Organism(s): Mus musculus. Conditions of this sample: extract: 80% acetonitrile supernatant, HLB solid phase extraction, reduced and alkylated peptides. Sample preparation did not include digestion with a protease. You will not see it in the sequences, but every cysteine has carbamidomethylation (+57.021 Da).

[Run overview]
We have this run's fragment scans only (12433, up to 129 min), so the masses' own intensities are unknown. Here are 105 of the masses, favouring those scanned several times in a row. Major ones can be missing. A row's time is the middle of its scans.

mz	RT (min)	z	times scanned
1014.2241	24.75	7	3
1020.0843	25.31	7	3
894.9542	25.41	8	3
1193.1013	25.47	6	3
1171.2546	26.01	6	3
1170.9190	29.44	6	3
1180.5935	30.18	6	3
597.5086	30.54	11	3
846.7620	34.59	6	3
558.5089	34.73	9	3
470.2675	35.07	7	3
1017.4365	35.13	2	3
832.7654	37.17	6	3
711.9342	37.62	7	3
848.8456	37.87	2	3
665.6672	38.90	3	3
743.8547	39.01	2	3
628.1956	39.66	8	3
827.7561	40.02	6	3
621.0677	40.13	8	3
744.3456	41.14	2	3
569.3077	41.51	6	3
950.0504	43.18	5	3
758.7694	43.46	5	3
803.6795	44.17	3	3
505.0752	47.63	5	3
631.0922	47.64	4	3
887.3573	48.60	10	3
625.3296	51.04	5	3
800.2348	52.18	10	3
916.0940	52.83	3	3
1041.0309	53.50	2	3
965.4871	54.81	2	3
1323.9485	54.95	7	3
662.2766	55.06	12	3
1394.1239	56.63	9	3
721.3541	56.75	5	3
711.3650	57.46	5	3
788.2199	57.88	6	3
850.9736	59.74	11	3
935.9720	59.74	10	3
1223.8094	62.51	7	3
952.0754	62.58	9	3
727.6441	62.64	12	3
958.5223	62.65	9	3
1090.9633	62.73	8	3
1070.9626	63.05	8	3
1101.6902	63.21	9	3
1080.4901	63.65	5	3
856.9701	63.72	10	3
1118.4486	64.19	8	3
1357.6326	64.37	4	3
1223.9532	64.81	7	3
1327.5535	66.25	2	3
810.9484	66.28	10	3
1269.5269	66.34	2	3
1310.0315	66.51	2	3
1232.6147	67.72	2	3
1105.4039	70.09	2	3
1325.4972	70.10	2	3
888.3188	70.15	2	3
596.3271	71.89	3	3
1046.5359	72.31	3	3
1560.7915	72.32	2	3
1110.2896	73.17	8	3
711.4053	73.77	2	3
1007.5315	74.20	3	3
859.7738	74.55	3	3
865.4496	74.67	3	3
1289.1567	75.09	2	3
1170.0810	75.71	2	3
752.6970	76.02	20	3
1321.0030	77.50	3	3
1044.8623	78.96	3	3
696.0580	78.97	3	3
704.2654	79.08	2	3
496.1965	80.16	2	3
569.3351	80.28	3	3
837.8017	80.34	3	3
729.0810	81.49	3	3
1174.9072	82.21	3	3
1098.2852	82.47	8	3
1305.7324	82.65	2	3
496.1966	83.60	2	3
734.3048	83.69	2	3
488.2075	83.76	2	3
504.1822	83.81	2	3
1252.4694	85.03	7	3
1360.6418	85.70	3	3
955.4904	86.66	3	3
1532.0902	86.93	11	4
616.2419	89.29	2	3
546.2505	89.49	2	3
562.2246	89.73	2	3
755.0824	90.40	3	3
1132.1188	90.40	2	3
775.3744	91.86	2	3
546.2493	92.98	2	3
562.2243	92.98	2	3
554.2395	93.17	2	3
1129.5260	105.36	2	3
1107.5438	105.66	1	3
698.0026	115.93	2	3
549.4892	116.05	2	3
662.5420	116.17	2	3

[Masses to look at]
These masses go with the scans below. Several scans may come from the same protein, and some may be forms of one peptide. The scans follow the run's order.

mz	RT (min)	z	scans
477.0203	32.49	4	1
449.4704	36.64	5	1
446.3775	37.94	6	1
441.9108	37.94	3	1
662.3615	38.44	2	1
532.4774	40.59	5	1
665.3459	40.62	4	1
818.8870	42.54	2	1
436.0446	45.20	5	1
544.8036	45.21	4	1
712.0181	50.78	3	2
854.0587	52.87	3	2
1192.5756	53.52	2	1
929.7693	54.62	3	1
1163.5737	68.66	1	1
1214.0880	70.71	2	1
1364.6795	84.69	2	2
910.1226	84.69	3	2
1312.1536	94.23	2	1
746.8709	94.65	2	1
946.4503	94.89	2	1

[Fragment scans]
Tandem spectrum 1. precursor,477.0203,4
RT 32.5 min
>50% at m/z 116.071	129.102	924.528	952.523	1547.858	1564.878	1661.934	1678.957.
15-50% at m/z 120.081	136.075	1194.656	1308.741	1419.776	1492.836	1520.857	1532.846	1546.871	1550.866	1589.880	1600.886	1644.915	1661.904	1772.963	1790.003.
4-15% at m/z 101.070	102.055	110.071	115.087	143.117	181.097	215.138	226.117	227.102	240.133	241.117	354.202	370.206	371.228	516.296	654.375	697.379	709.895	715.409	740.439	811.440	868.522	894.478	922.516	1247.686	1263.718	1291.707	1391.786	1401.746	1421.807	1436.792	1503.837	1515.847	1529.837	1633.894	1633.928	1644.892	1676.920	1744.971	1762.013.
Peak assignments:
116.07,y1 +P
371.23,b3 +KEL
868.52,b8
516.30,b9(2+) +Y
1564.88,b13
1661.93,b14 +P
1790.00,b15 +Q
226.12,y2-18
227.10,y2-17
1419.78,y12-18
240.13,b2-18
241.12,b2-17
354.20,b3-17
1546.87,b13-18
1547.86,b13-17
1644.92,b14-17
1772.96,b15-17
1633.93,a14
370.21,int PSGK
101.07,Q immonium
102.06,E immonium
136.08,Y immonium
Peptide call: KELPSGKKYLRYTPQP [very likely, 90%]
Protein: Peroxiredoxin-6 (Prdx6, O08709)

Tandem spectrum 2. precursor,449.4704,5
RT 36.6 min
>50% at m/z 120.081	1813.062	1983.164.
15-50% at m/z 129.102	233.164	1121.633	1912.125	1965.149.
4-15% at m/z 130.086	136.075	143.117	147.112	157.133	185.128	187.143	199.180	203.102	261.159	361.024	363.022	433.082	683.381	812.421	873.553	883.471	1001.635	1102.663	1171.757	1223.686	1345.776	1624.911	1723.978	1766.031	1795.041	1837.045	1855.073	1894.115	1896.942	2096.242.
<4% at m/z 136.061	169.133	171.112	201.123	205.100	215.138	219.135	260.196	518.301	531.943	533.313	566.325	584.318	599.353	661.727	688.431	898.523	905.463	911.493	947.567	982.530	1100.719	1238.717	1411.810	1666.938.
Peak assignments:
147.11,y1 +K
260.20,y2 +L
688.43,y7
873.55,y9 +GK
1001.64,y10 +K
1100.72,y11 +V
1171.76,y12 +A
1813.06,y18
1912.13,y19 +V
1983.16,y20 +A
661.73,y20(3+)
2096.24,y21 +L
261.16,b2 +FL
129.10,y1-18
130.09,y1-17
1795.04,y18-18
898.52,y18-17(2+)
1894.12,y19-18
947.57,y19-18(2+)
1965.15,y20-18
233.16,a2
143.12,int AV-28
157.13,int LA-28
171.11,int AV
185.13,int LA
120.08,F immonium
Peptide call: FLAVLRGDAEAVKGKGSGKVLK [near certain, 99%]
Protein: Legumain (Lgmn, O89017)

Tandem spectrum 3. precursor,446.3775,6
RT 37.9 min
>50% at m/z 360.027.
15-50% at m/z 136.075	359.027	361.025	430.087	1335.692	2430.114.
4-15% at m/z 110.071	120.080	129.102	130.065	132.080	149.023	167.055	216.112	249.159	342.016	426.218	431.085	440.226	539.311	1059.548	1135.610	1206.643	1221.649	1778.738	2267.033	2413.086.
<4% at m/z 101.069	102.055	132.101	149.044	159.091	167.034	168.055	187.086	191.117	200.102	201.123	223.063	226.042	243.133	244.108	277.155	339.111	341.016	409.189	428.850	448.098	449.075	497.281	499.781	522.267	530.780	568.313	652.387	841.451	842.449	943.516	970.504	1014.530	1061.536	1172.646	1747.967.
Peak assignments:
426.22,y3 +HRN
539.31,y4 +I
652.39,y5 +I
943.52,y7 +YQ
1014.53,y8 +A
2267.03,y18
2430.11,y19 +Y
244.11,b2 +GW
409.19,y3-17
2413.09,y19-17
216.11,a2
101.07,Q immonium
110.07,H immonium
136.08,Y immonium
159.09,W immonium
Peptide call: GWYNYRHQADACHAYQIIHRN [very likely, 90%]
Protein: Legumain (Lgmn, O89017)

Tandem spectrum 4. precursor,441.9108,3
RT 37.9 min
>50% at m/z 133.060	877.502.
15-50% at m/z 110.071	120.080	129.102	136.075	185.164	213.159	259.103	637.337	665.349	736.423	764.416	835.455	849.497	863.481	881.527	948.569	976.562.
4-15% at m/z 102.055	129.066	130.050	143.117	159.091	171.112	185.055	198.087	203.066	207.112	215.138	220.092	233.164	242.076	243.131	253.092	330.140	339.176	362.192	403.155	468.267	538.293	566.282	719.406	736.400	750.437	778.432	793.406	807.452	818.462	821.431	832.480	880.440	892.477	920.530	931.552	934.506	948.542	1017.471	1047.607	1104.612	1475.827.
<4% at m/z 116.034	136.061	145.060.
Peak assignments:
133.06,y1 +N
220.09,y2 +S
566.28,b5
665.35,b6 +V
764.42,b7 +V
877.50,b8 +I
976.56,b9 +V
1047.61,b10 +A
116.03,y1-17
203.07,y2-17
259.10,y3-18
330.14,y4-18
362.19,b4-18
736.42,a7
948.57,a9
129.07,int AG
143.12,int VA-28
145.06,int GS
171.11,int VA
185.16,int VI-28
213.16,int VI
110.07,H immonium
159.09,W immonium
Peptide call: GGKHWVVIVAGSN [near certain, 99%]
Protein: Legumain (Lgmn, O89017)

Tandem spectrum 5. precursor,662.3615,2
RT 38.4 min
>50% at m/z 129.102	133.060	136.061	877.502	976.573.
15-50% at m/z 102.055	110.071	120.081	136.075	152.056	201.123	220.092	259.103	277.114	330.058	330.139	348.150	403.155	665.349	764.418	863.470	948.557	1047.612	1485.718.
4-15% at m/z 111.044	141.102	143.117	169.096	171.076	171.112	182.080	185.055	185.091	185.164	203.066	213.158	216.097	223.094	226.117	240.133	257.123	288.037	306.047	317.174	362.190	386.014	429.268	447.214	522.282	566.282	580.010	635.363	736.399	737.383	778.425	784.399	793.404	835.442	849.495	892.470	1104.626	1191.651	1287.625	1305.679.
The same neutral mass as scan 4, in a different charge state and at about the same time. Recurring here: scan 4's b5, b6, b7, b8, b9, b10, y1 and y2.
Peak assignments:
133.06,y1 +N
220.09,y2 +S
277.11,y3 +G
348.15,y4 +A
447.21,y5 +V
566.28,b5
665.35,b6 +V
764.42,b7 +V
877.50,b8 +I
976.57,b9 +V
1047.61,b10 +A
1104.63,b11 +G
1191.65,b12 +S
203.07,y2-17
259.10,y3-18
330.14,y4-18
226.12,b3-17
362.19,b4-18
143.12,int VA-28
171.11,int VA
185.16,int VI-28
213.16,int VI
216.10,int AGS
522.28,int HWVV
110.07,H immonium
Peptide call: GGKHWVVIVAGSN [near certain, 99%]
Protein: Legumain (Lgmn, O89017)

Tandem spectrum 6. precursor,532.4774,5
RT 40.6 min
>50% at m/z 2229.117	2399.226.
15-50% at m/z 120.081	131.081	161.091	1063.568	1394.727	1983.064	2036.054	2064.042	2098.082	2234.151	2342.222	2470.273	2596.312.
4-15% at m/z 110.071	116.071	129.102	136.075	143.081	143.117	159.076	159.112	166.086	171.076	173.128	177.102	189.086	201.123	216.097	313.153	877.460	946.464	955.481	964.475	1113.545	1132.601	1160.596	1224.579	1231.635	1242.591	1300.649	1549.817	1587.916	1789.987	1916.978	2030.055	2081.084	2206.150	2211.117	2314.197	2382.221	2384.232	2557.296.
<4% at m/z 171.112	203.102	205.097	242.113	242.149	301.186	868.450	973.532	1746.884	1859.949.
Peak assignments:
166.09,y1 +F
313.15,y2 +F
1587.92,y14
1983.06,y17 +HEE
2098.08,y18 +D
2229.12,y19 +M
2342.22,y20 +I
2399.23,y21 +G
2470.27,y22 +A
2557.30,y23 +S
189.09,b2 +TS
2211.12,y19-18
2382.22,y21-17
171.08,b2-18
242.11,b3-18
161.09,a2
131.08,int SA-28
143.12,int GI-28
159.08,int SA
171.11,int GI
177.10,int GF-28
205.10,int GF
216.10,int SAG
242.15,int AGI
110.07,H immonium
120.08,F immonium
Peptide call: TSAGIMDHEEARRKHTGGKILGFF [very likely, 90%]
Protein: Small ribosomal subunit protein uS8 (Rps15a, P62245)

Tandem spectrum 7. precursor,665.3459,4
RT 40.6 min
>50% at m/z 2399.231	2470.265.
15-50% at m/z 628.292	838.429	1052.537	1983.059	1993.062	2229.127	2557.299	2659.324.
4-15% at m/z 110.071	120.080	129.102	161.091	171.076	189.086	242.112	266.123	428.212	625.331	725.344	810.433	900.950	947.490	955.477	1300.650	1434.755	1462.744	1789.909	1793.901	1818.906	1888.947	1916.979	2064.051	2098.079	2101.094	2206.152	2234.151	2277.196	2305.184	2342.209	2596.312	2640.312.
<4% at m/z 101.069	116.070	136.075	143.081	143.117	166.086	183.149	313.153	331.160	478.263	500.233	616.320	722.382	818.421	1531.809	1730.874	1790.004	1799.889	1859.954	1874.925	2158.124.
Same neutral mass as scan 6, at another charge and at about the same time. Recurring here: that scan's y2, y17, y18, y19, y20, y21, y22 and y23.
Peak assignments:
166.09,y1 +F
313.15,y2 +F
1983.06,y17
2098.08,y18 +D
2229.13,y19 +M
2342.21,y20 +I
2399.23,y21 +G
2470.27,y22 +A
2557.30,y23 +S
189.09,b2 +TS
171.08,b2-18
242.11,b3-18
161.09,a2
110.07,H immonium
120.08,F immonium
Peptide call: TSAGIMDHEEARRKHTGGKILGFF [very likely, 90%]
Protein: Small ribosomal subunit protein uS8 (Rps15a, P62245)

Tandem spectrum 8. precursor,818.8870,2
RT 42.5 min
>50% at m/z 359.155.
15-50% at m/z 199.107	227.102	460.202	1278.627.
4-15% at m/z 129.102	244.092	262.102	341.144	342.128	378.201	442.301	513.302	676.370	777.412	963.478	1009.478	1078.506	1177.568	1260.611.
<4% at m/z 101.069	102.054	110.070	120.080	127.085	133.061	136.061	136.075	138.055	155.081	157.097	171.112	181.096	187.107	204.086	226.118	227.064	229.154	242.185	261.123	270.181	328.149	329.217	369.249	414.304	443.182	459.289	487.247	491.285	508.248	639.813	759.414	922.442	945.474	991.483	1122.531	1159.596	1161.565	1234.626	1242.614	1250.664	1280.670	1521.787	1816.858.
Peak assignments:
133.06,y1 +N
262.10,y2 +E
359.16,y3 +P
460.20,y4 +T
157.10,b2 +GV
270.18,b3 +L
513.30,b5 +KD
676.37,b6 +Y
777.41,b7 +T
963.48,b9 +GE
1078.51,b10 +D
1177.57,b11 +V
1278.63,b12 +T
639.81,b12(2+)
244.09,y2-18
341.14,y3-18
342.13,y3-17
945.47,b9-18
1260.61,b12-18
129.10,a2
242.19,a3
171.11,int TP-28
181.10,int TP-18
199.11,int TP
227.10,int PE
328.15,int TPE
102.05,E immonium
136.08,Y immonium
Peptide call: GVLKDYTGEDVTPEN [near certain, 99%]
Protein: Legumain (Lgmn, O89017)

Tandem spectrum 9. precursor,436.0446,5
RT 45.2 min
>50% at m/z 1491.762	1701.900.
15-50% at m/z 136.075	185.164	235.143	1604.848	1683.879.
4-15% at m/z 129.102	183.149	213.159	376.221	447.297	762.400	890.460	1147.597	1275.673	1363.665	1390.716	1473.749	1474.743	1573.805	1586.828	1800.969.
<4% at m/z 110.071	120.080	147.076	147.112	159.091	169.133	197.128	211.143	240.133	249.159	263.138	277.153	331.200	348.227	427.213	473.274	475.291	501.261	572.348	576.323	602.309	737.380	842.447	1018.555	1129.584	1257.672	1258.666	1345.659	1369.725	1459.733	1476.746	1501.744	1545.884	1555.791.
Peak assignments:
147.11,y1 +K
576.32,y4 +SRW
762.40,y5 +W
890.46,y6 +Q
1018.56,y7 +K
1147.60,y8 +E
1390.72,y10 +DK
1491.76,y11 +T
1604.85,y12 +L
1701.90,y13 +P
1800.97,y14 +V
213.16,b2 +VI
376.22,b3 +Y
475.29,b4 +V
129.10,y1-18
1129.58,y8-18
1257.67,y9-18
1258.67,y9-17
1473.75,y11-18
1474.74,y11-17
737.38,y11-18(2+)
1586.83,y12-18
1683.88,y13-18
842.45,y13-18(2+)
185.16,a2
348.23,a3
447.30,a4
169.13,int VP-28
183.15,int PL-28
197.13,int VP
211.14,int PL
235.14,int YV-28
249.16,int IY-28
263.14,int YV
277.15,int IY
473.27,int IYVP
136.08,Y immonium
159.09,W immonium
Peptide call: VIYVPLTDKEKQWSRWK [near certain, 99%]
Protein: Protein-L-isoaspartate(D-aspartate) O-methyltransferase (Pcmt1, P23506)

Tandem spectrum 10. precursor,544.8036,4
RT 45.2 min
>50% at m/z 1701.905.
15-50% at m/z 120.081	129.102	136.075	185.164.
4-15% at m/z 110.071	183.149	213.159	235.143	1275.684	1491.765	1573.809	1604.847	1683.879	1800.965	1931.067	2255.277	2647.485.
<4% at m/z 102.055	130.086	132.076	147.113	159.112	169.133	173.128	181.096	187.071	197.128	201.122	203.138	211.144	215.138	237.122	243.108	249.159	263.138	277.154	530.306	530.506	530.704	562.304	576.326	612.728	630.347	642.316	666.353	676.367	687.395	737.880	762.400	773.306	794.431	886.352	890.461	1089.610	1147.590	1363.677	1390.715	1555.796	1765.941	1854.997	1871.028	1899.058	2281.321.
The same neutral mass as scan 9, in a different charge state and at about the same time. Shared peaks include scan 9's y5, y6, y8, y10, y11, y12, y13 and y14.
Peak assignments:
147.11,y1 +K
576.33,y4 +SRW
762.40,y5 +W
890.46,y6 +Q
1147.59,y8 +EK
1275.68,y9 +K
1390.72,y10 +D
1491.77,y11 +T
1604.85,y12 +L
1701.91,y13 +P
1800.97,y14 +V
213.16,b2 +VI
129.10,y1-18
130.09,y1-17
737.88,y11-17(2+)
1683.88,y13-18
185.16,a2
169.13,int VP-28
183.15,int PL-28
197.13,int VP
211.14,int PL
215.14,int LT
235.14,int YV-28
249.16,int IY-28
263.14,int YV
277.15,int IY
102.06,E immonium
136.08,Y immonium
Peptide call: VIYVPLTDKEKQWSRWK [near certain, 99%]
Protein: Protein-L-isoaspartate(D-aspartate) O-methyltransferase (Pcmt1, P23506)

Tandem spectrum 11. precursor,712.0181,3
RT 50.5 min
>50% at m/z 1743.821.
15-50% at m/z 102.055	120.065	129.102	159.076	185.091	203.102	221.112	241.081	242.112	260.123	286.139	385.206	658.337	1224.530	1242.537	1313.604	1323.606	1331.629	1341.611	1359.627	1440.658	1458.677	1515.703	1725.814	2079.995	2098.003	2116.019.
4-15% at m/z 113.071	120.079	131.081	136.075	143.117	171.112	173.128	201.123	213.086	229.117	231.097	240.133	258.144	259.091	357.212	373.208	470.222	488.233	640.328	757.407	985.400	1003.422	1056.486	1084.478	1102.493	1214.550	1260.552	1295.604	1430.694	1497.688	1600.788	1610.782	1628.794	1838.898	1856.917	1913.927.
Peak assignments:
120.07,y1 +T
221.11,y2 +T
259.09,b2 +EE
1003.42,b8
1102.49,b9 +V
1260.55,b11 +GT
1359.63,b12 +V
1458.68,b13 +V
1515.70,b14 +G
1628.79,b15 +I
1743.82,b16 +D
1856.92,b17 +L
1913.93,b18 +G
203.10,y2-18
260.12,y3-18
373.21,y4-18
488.23,y5-18
658.34,y7-18
757.41,y8-18
241.08,b2-18
985.40,b8-18
1084.48,b9-18
1242.54,b11-18
1341.61,b12-18
1440.66,b13-18
1497.69,b14-18
1610.78,b15-18
1725.81,b16-18
1838.90,b17-18
102.06,a1
231.10,a2
1331.63,a12
1430.69,a13
131.08,int GT-28
143.12,int GI-28
159.08,int GT
171.11,int GI
173.13,int TV-28
201.12,int TV
229.12,int ID
240.13,int KE-18
258.14,int KE
286.14,int GID
357.21,int VGTV
385.21,int VGID
Peptide call: EEEDKKEDVGTVVGIDLGTT [near certain, 99%]
Protein: Endoplasmic reticulum chaperone BiP (Hspa5, P20029)

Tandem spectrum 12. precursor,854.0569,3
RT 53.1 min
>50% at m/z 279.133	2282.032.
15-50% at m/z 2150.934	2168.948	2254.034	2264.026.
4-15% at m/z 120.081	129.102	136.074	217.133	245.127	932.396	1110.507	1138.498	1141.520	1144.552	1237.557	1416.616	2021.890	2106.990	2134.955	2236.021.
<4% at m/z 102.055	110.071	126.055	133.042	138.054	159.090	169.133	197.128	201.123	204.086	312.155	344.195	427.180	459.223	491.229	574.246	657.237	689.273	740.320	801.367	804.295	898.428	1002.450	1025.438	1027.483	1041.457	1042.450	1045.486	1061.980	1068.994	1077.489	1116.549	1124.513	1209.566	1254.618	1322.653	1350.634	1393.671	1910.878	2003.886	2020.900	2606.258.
Peak assignments:
279.13,y2 +PY
1416.62,y12
245.13,b2 +FP
344.20,b3 +V
459.22,b4 +D
574.25,b5 +D
689.27,b6 +D
804.30,b7 +D
932.40,b8 +K
1045.49,b9 +I
1144.55,b10 +V
1041.46,b18(2+)
2168.95,b19 +S
2282.03,b20 +I
1141.52,b20(2+)
2150.93,b19-18
2264.03,b20-18
217.13,a2
1116.55,a10
2254.03,a20
169.13,int PV-28
197.13,int PV
201.12,int SI
312.16,int PVD
427.18,int PVDD
657.24,int PVDDDD
102.06,E immonium
120.08,F immonium
133.04,C(cam) immonium
136.07,Y immonium
Peptide call: FPVDDDDKIVGGYTCRENSIPY [near certain, 99%]
Protein: Trypsin-5 (Try5, Q9QUK9)

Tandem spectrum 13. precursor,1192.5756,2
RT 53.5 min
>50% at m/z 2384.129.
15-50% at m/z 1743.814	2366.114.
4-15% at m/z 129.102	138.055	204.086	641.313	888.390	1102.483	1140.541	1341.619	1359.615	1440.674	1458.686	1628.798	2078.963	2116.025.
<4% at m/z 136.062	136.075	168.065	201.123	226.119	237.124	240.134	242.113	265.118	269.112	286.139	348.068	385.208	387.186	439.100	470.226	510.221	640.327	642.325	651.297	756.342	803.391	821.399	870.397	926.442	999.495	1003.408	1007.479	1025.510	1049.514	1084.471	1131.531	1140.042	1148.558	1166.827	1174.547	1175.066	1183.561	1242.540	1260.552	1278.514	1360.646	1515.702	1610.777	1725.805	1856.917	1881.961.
Against scan 11, this peptide measures about 250.10 Da heavier. The peaks in common include scan 11's b9, b11, b12, b13, b14, b15, b16 and b17.
Peak assignments:
269.11,y2 +YS
641.31,y6
756.34,y7 +D
926.44,y9 +GI
1025.51,y10 +V
1881.96,y18
888.39,b7
1003.41,b8 +D
1102.48,b9 +V
1260.55,b11 +GT
1359.62,b12 +V
1458.69,b13 +V
1515.70,b14 +G
1628.80,b15 +I
1743.81,b16 +D
1856.92,b17 +L
2116.03,b20 +GTT
1140.04,b21(2+) +Y
510.22,y5-18
1084.47,b9-18
1242.54,b11-18
1341.62,b12-18
1440.67,b13-18
1610.78,b15-18
1725.81,b16-18
1049.51,b20-18(2+)
1131.53,b21-17(2+)
1183.56,prec-18(2+)
2384.13,prec
286.14,int GID
385.21,int VGID
387.19,int DLGT
136.08,Y immonium
1140.54,b21(2+) M+1
Peptide call: EEEDKKEDVGTVVGIDLGTTYS [near certain, 99%]
Protein: Endoplasmic reticulum chaperone BiP (Hspa5, P20029)

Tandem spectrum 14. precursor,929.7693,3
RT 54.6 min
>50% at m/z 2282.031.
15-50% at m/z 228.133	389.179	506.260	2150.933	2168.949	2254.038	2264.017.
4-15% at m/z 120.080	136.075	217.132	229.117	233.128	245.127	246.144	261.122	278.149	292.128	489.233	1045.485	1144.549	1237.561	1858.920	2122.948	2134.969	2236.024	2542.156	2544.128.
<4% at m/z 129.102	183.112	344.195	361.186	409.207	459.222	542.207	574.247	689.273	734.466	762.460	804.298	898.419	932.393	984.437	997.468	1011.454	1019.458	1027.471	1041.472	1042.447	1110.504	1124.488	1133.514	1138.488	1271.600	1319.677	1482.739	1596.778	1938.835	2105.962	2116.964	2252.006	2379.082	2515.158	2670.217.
Compared with scan 12, the neutral mass is about 227.14 Da heavier. Shared peaks include scan 12's b6, b7, b8, b9, b10, b18(2+), b19 and b20. Shifted by that mass: that scan's y2 to 506.26 (y4 here).
Peak assignments:
246.14,y2 +QV
409.21,y3 +Y
506.26,y4 +P
245.13,b2 +FP
344.20,b3 +V
459.22,b4 +D
574.25,b5 +D
689.27,b6 +D
804.30,b7 +D
932.39,b8 +K
1045.49,b9 +I
1144.55,b10 +V
984.44,b17(2+)
1041.47,b18(2+) +N
2168.95,b19 +S
2282.03,b20 +I
2379.08,b21 +P
2542.16,b22 +Y
2670.22,b23 +Q
228.13,y2-18
229.12,y2-17
489.23,y4-17
1027.47,b9-18
2150.93,b19-18
2264.02,b20-18
217.13,a2
2254.04,a20
233.13,int PY-28
261.12,int PY
292.13,int YQ
389.18,int PYQ
542.21,int PVDDD
120.08,F immonium
136.08,Y immonium
Peptide call: FPVDDDDKIVGGYTCRENSIPYQV [near certain, 99%]
Protein: Trypsin-5 (Try5, Q9QUK9)

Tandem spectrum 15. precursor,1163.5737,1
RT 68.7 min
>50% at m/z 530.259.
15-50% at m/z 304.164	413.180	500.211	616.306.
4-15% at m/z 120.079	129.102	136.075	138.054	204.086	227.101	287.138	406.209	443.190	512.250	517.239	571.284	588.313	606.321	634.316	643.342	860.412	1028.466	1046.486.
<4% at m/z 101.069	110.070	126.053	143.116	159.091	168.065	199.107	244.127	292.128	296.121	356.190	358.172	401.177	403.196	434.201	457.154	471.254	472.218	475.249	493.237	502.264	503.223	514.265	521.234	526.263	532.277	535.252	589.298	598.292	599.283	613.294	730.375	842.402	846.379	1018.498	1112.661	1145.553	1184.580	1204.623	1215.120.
Peak assignments:
304.16,y2 +WV
530.26,y4 +PE
643.34,y5 +L
730.38,y6 +S
434.20,b5
521.23,b6 +S
634.32,b7 +L
860.41,b9 +PE
1046.49,b10 +W
512.25,y4-18
503.22,b6-18
616.31,b7-18
842.40,b9-18
406.21,a5
493.24,a6
606.32,a7
1018.50,a10
1145.55,prec-18
199.11,int PE-28
227.10,int PE
244.13,int GVS
413.18,int PEW
526.26,int LPEW
136.08,Y immonium
159.09,W immonium
Peptide call: GYGGVSLPEWV [very likely, 95%]
Protein: Alpha-lactalbumin (LALBA, P00711, Bos taurus), a common contaminant

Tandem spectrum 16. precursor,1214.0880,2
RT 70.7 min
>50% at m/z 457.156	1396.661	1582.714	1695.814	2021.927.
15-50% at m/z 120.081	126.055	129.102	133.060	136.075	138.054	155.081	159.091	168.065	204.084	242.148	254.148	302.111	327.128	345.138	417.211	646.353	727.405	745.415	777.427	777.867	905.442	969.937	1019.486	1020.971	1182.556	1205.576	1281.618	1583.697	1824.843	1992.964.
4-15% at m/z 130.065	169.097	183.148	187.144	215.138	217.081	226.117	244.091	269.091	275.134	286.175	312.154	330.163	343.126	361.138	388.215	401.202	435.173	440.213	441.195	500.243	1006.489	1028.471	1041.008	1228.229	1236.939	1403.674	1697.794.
Peak assignments:
133.06,y1 +N
275.13,y3 +AA
388.22,y4 +I
155.08,b2 +PG
254.15,b3 +V
417.21,b4 +Y
646.35,b6 +TK
745.42,b7 +V
905.44,b8 +C
1019.49,b9 +N
1182.56,b10 +Y
1281.62,b11 +V
1396.66,b12 +D
1582.71,b13 +W
1695.81,b14 +I
969.94,b16(2+) +QD
1992.96,y17-18
500.24,b5-18
727.41,b7-18
2021.93,b17-18
1205.58,prec-17(2+)
187.14,int TI-28
215.14,int TI
217.08,int DT
242.15,int IQ
244.09,int QD
286.18,int TIA
302.11,int DW
312.15,int DTI-18
327.13,int QDT-18
330.16,int DTI
345.14,int QDT
401.20,int DTIA
136.08,Y immonium
159.09,W immonium
Peptide call: PGVYTKVCNYVDWIQDTIAAN [near certain, 99%]
Protein: Trypsin-5 (Try5, Q9QUK9)

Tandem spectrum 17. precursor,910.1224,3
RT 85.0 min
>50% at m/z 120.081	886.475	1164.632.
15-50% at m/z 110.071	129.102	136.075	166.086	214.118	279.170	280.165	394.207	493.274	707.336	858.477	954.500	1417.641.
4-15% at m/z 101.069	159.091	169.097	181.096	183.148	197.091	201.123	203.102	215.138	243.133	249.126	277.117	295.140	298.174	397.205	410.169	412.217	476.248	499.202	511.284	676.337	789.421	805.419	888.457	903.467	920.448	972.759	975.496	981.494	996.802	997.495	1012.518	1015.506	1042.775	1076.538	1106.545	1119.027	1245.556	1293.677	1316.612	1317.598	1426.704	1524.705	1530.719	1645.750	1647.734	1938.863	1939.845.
Peak assignments:
166.09,y1 +F
279.17,y2 +L
954.50,y8
1164.63,y10 +PL
1293.68,y11 +E
214.12,b2 +VN
412.22,b4 +PT
511.28,b5 +V
805.42,b7 +FF
920.45,b8 +D
197.09,b2-17
394.21,b4-18
493.27,b5-18
201.12,int TV
215.14,int IT
243.13,int EL
277.12,int FE
280.17,int PTV-18
295.14,int FF
298.17,int PTV
397.21,int EPLG
410.17,int FFD
707.34,int PTVFFD
120.08,F immonium
Peptide call: VNPTVFFDITADDEPLGRVSFELF [very likely, 90%]
Protein: Peptidyl-prolyl cis-trans isomerase A (Ppia, P17742)

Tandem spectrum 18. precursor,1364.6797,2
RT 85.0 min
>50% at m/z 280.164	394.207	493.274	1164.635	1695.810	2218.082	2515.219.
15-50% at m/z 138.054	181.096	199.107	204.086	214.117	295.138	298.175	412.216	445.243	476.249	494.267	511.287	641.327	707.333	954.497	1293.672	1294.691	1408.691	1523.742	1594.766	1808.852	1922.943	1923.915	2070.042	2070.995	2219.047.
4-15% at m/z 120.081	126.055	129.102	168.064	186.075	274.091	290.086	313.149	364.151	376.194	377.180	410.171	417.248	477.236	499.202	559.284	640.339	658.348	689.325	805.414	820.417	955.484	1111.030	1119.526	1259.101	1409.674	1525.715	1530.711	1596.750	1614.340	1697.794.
Same neutral mass as scan 17, at another charge and at about the same time. The peaks in common include that scan's b2, b4, b5, b7, y8, y10 and y11.
Peak assignments:
954.50,y8
1164.64,y10 +PL
1293.67,y11 +E
1408.69,y12 +D
1523.74,y13 +D
1594.77,y14 +A
1695.81,y15 +T
1923.92,y17 +DI
2071.00,y18 +F
2218.08,y19 +F
2515.22,y22 +PTV
214.12,b2 +VN
412.22,b4 +PT
511.29,b5 +V
658.35,b6 +F
805.41,b7 +F
394.21,b4-18
493.27,b5-18
640.34,b6-18
641.33,b6-17
181.10,int PT-18
199.11,int PT
280.16,int PTV-18
295.14,int NPT-18
298.18,int PTV
313.15,int NPT
364.15,int SFE
410.17,int FFD
445.24,int PTVF
707.33,int PTVFFD
120.08,F immonium
Peptide call: VNPTVFFDITADDEPLGRVSFELF [near certain, 99%]
Protein: Peptidyl-prolyl cis-trans isomerase A (Ppia, P17742)

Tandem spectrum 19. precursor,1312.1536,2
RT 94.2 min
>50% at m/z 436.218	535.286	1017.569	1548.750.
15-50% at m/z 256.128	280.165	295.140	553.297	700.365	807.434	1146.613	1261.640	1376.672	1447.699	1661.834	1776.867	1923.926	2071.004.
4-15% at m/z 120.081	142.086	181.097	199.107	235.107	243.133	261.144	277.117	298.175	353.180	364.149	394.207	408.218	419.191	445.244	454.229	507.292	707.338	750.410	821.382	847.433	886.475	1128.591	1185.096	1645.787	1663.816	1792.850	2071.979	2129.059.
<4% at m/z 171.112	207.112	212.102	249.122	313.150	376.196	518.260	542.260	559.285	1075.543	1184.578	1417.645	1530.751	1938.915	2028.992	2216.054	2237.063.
Peak assignments:
261.14,y2 +EL
750.41,y6
807.43,y7 +G
1017.57,y9 +PL
1146.61,y10 +E
1261.64,y11 +D
1376.67,y12 +D
1447.70,y13 +A
1548.75,y14 +T
1661.83,y15 +I
1776.87,y16 +D
1923.93,y17 +F
2071.00,y18 +F
1184.58,y21(2+) +PTV
142.09,b1 +[+42.0106]-V
256.13,b2 +N
353.18,b3 +P
454.23,b4 +T
553.30,b5 +V
700.37,b6 +F
847.43,b7 +F
1075.54,b9 +DI
2129.06,b19
243.13,y2-18
1530.75,y14-18
436.22,b4-18
535.29,b5-18
171.11,int LG
181.10,int PT-18
199.11,int PT
207.11,int SF-28
212.10,int NP
235.11,int SF
249.12,int FE-28
277.12,int FE
280.17,int PTV-18
295.14,int NPT-18
298.18,int PTV
313.15,int NPT
364.15,int SFE
445.24,int PTVF
707.34,int PTVFFD
120.08,F immonium
Peptide call: [+42.0106]-VNPTVFFDITADDEPLGRVSFEL [near certain, 99%]
Protein: Peptidyl-prolyl cis-trans isomerase A (Ppia, P17742)

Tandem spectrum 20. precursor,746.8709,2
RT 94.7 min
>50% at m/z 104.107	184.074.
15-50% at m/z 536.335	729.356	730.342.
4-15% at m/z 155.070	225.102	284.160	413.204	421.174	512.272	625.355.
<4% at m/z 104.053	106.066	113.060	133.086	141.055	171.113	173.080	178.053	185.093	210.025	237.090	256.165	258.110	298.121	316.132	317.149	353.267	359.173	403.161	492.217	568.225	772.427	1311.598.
Peak assignments:
237.09,y2 +MS
421.17,y4 +PS
492.22,y5 +A
284.16,b3 +[+42.0106]-AGL
413.20,b4 +E
512.27,b5 +V
625.36,b6 +L
772.43,b7 +F
403.16,y4-18
256.17,a3
298.12,int PSM-18
316.13,int PSM
104.05,M immonium
Peptide call: [+42.0106]-AGLEVLFASAAPSMS [near certain, 99%]
Protein: Proteasome inhibitor PI31 subunit (Psmf1, Q8BHL8)

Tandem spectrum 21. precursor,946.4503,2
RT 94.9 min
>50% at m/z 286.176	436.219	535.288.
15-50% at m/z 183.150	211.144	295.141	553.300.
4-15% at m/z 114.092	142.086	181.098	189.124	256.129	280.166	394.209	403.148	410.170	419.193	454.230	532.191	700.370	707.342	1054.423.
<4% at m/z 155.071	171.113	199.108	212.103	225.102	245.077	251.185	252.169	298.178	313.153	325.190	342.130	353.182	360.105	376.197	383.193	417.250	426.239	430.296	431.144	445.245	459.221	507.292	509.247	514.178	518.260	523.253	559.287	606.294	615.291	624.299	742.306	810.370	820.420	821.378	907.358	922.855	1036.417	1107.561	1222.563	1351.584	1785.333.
Against scan 19, the neutral mass is about 731.41 Da lighter. Shared peaks include scan 19's b1, b2, b3, b4, b5 and b6.
Peak assignments:
189.12,y2 +LG
286.18,y3 +P
142.09,b1 +[+42.0106]-V
256.13,b2 +N
353.18,b3 +P
454.23,b4 +T
553.30,b5 +V
700.37,b6 +F
171.11,y2-18
436.22,b4-18
535.29,b5-18
114.09,a1
325.19,a3
181.10,int PT-18
183.15,int PL-28
199.11,int PT
211.14,int PL
212.10,int NP
245.08,int DE
280.17,int PTV-18
295.14,int NPT-18
298.18,int PTV
313.15,int NPT
342.13,int DEP
360.11,int DDE
403.15,int TADD
410.17,int FFD
431.14,int ADDE
445.25,int PTVF
523.25,int FFDI
707.34,int PTVFFD
Peptide call: [+42.0106]-VNPTVFFDITADDEPLG [near certain, 99%]
Protein: Peptidyl-prolyl cis-trans isomerase A (Ppia, P17742)

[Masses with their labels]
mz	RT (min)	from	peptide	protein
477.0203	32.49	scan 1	KELPSGKKYLRYTPQP	Prdx6
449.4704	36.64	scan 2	FLAVLRGDAEAVKGKGSGKVLK	Lgmn
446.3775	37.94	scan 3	GWYNYRHQADACHAYQIIHRN	Lgmn
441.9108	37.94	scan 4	GGKHWVVIVAGSN	Lgmn
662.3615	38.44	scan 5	GGKHWVVIVAGSN	Lgmn
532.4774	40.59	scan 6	TSAGIMDHEEARRKHTGGKILGFF	Rps15a
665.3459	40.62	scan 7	TSAGIMDHEEARRKHTGGKILGFF	Rps15a
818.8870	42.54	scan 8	GVLKDYTGEDVTPEN	Lgmn
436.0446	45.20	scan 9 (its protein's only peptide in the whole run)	VIYVPLTDKEKQWSRWK	Pcmt1 (rests on one peptide)
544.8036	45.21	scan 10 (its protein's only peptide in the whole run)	VIYVPLTDKEKQWSRWK	Pcmt1 (rests on one peptide)
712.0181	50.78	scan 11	EEEDKKEDVGTVVGIDLGTT	Hspa5
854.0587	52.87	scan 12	FPVDDDDKIVGGYTCRENSIPY	Try5
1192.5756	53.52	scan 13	EEEDKKEDVGTVVGIDLGTTYS	Hspa5
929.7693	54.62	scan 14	FPVDDDDKIVGGYTCRENSIPYQV	Try5
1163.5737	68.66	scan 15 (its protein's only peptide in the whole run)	GYGGVSLPEWV	LALBA of Bos taurus, a contaminant (rests on one peptide)
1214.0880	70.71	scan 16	PGVYTKVCNYVDWIQDTIAAN	Try5
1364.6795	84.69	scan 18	VNPTVFFDITADDEPLGRVSFELF	Ppia
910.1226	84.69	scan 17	VNPTVFFDITADDEPLGRVSFELF	Ppia
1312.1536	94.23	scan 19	[+42.0106]-VNPTVFFDITADDEPLGRVSFEL	Ppia
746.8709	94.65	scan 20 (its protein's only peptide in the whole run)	[+42.0106]-AGLEVLFASAAPSMS	Psmf1 (rests on one peptide)
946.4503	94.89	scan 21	[+42.0106]-VNPTVFFDITADDEPLG	Ppia

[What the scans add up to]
- Scans 2, 3, 4, 5 and 8: 4 peptides of Legumain (Lgmn, O89017). These scans cover residues 28-61 and 100-136 of its 435 residues.
- Scans 11 and 13: 2 peptides of Endoplasmic reticulum chaperone BiP (Hspa5, P20029). These scans cover residues 20-41 of its 655 residues.
- Scans 12, 14 and 16: 3 peptides of Trypsin-5 (Try5, Q9QUK9). These scans cover residues 16-39 and 226-246 of its 246 residues.
- Scans 17, 18, 19 and 21: 3 peptides of Peptidyl-prolyl cis-trans isomerase A (Ppia, P17742). These scans cover residues 2-25 of its 164 residues.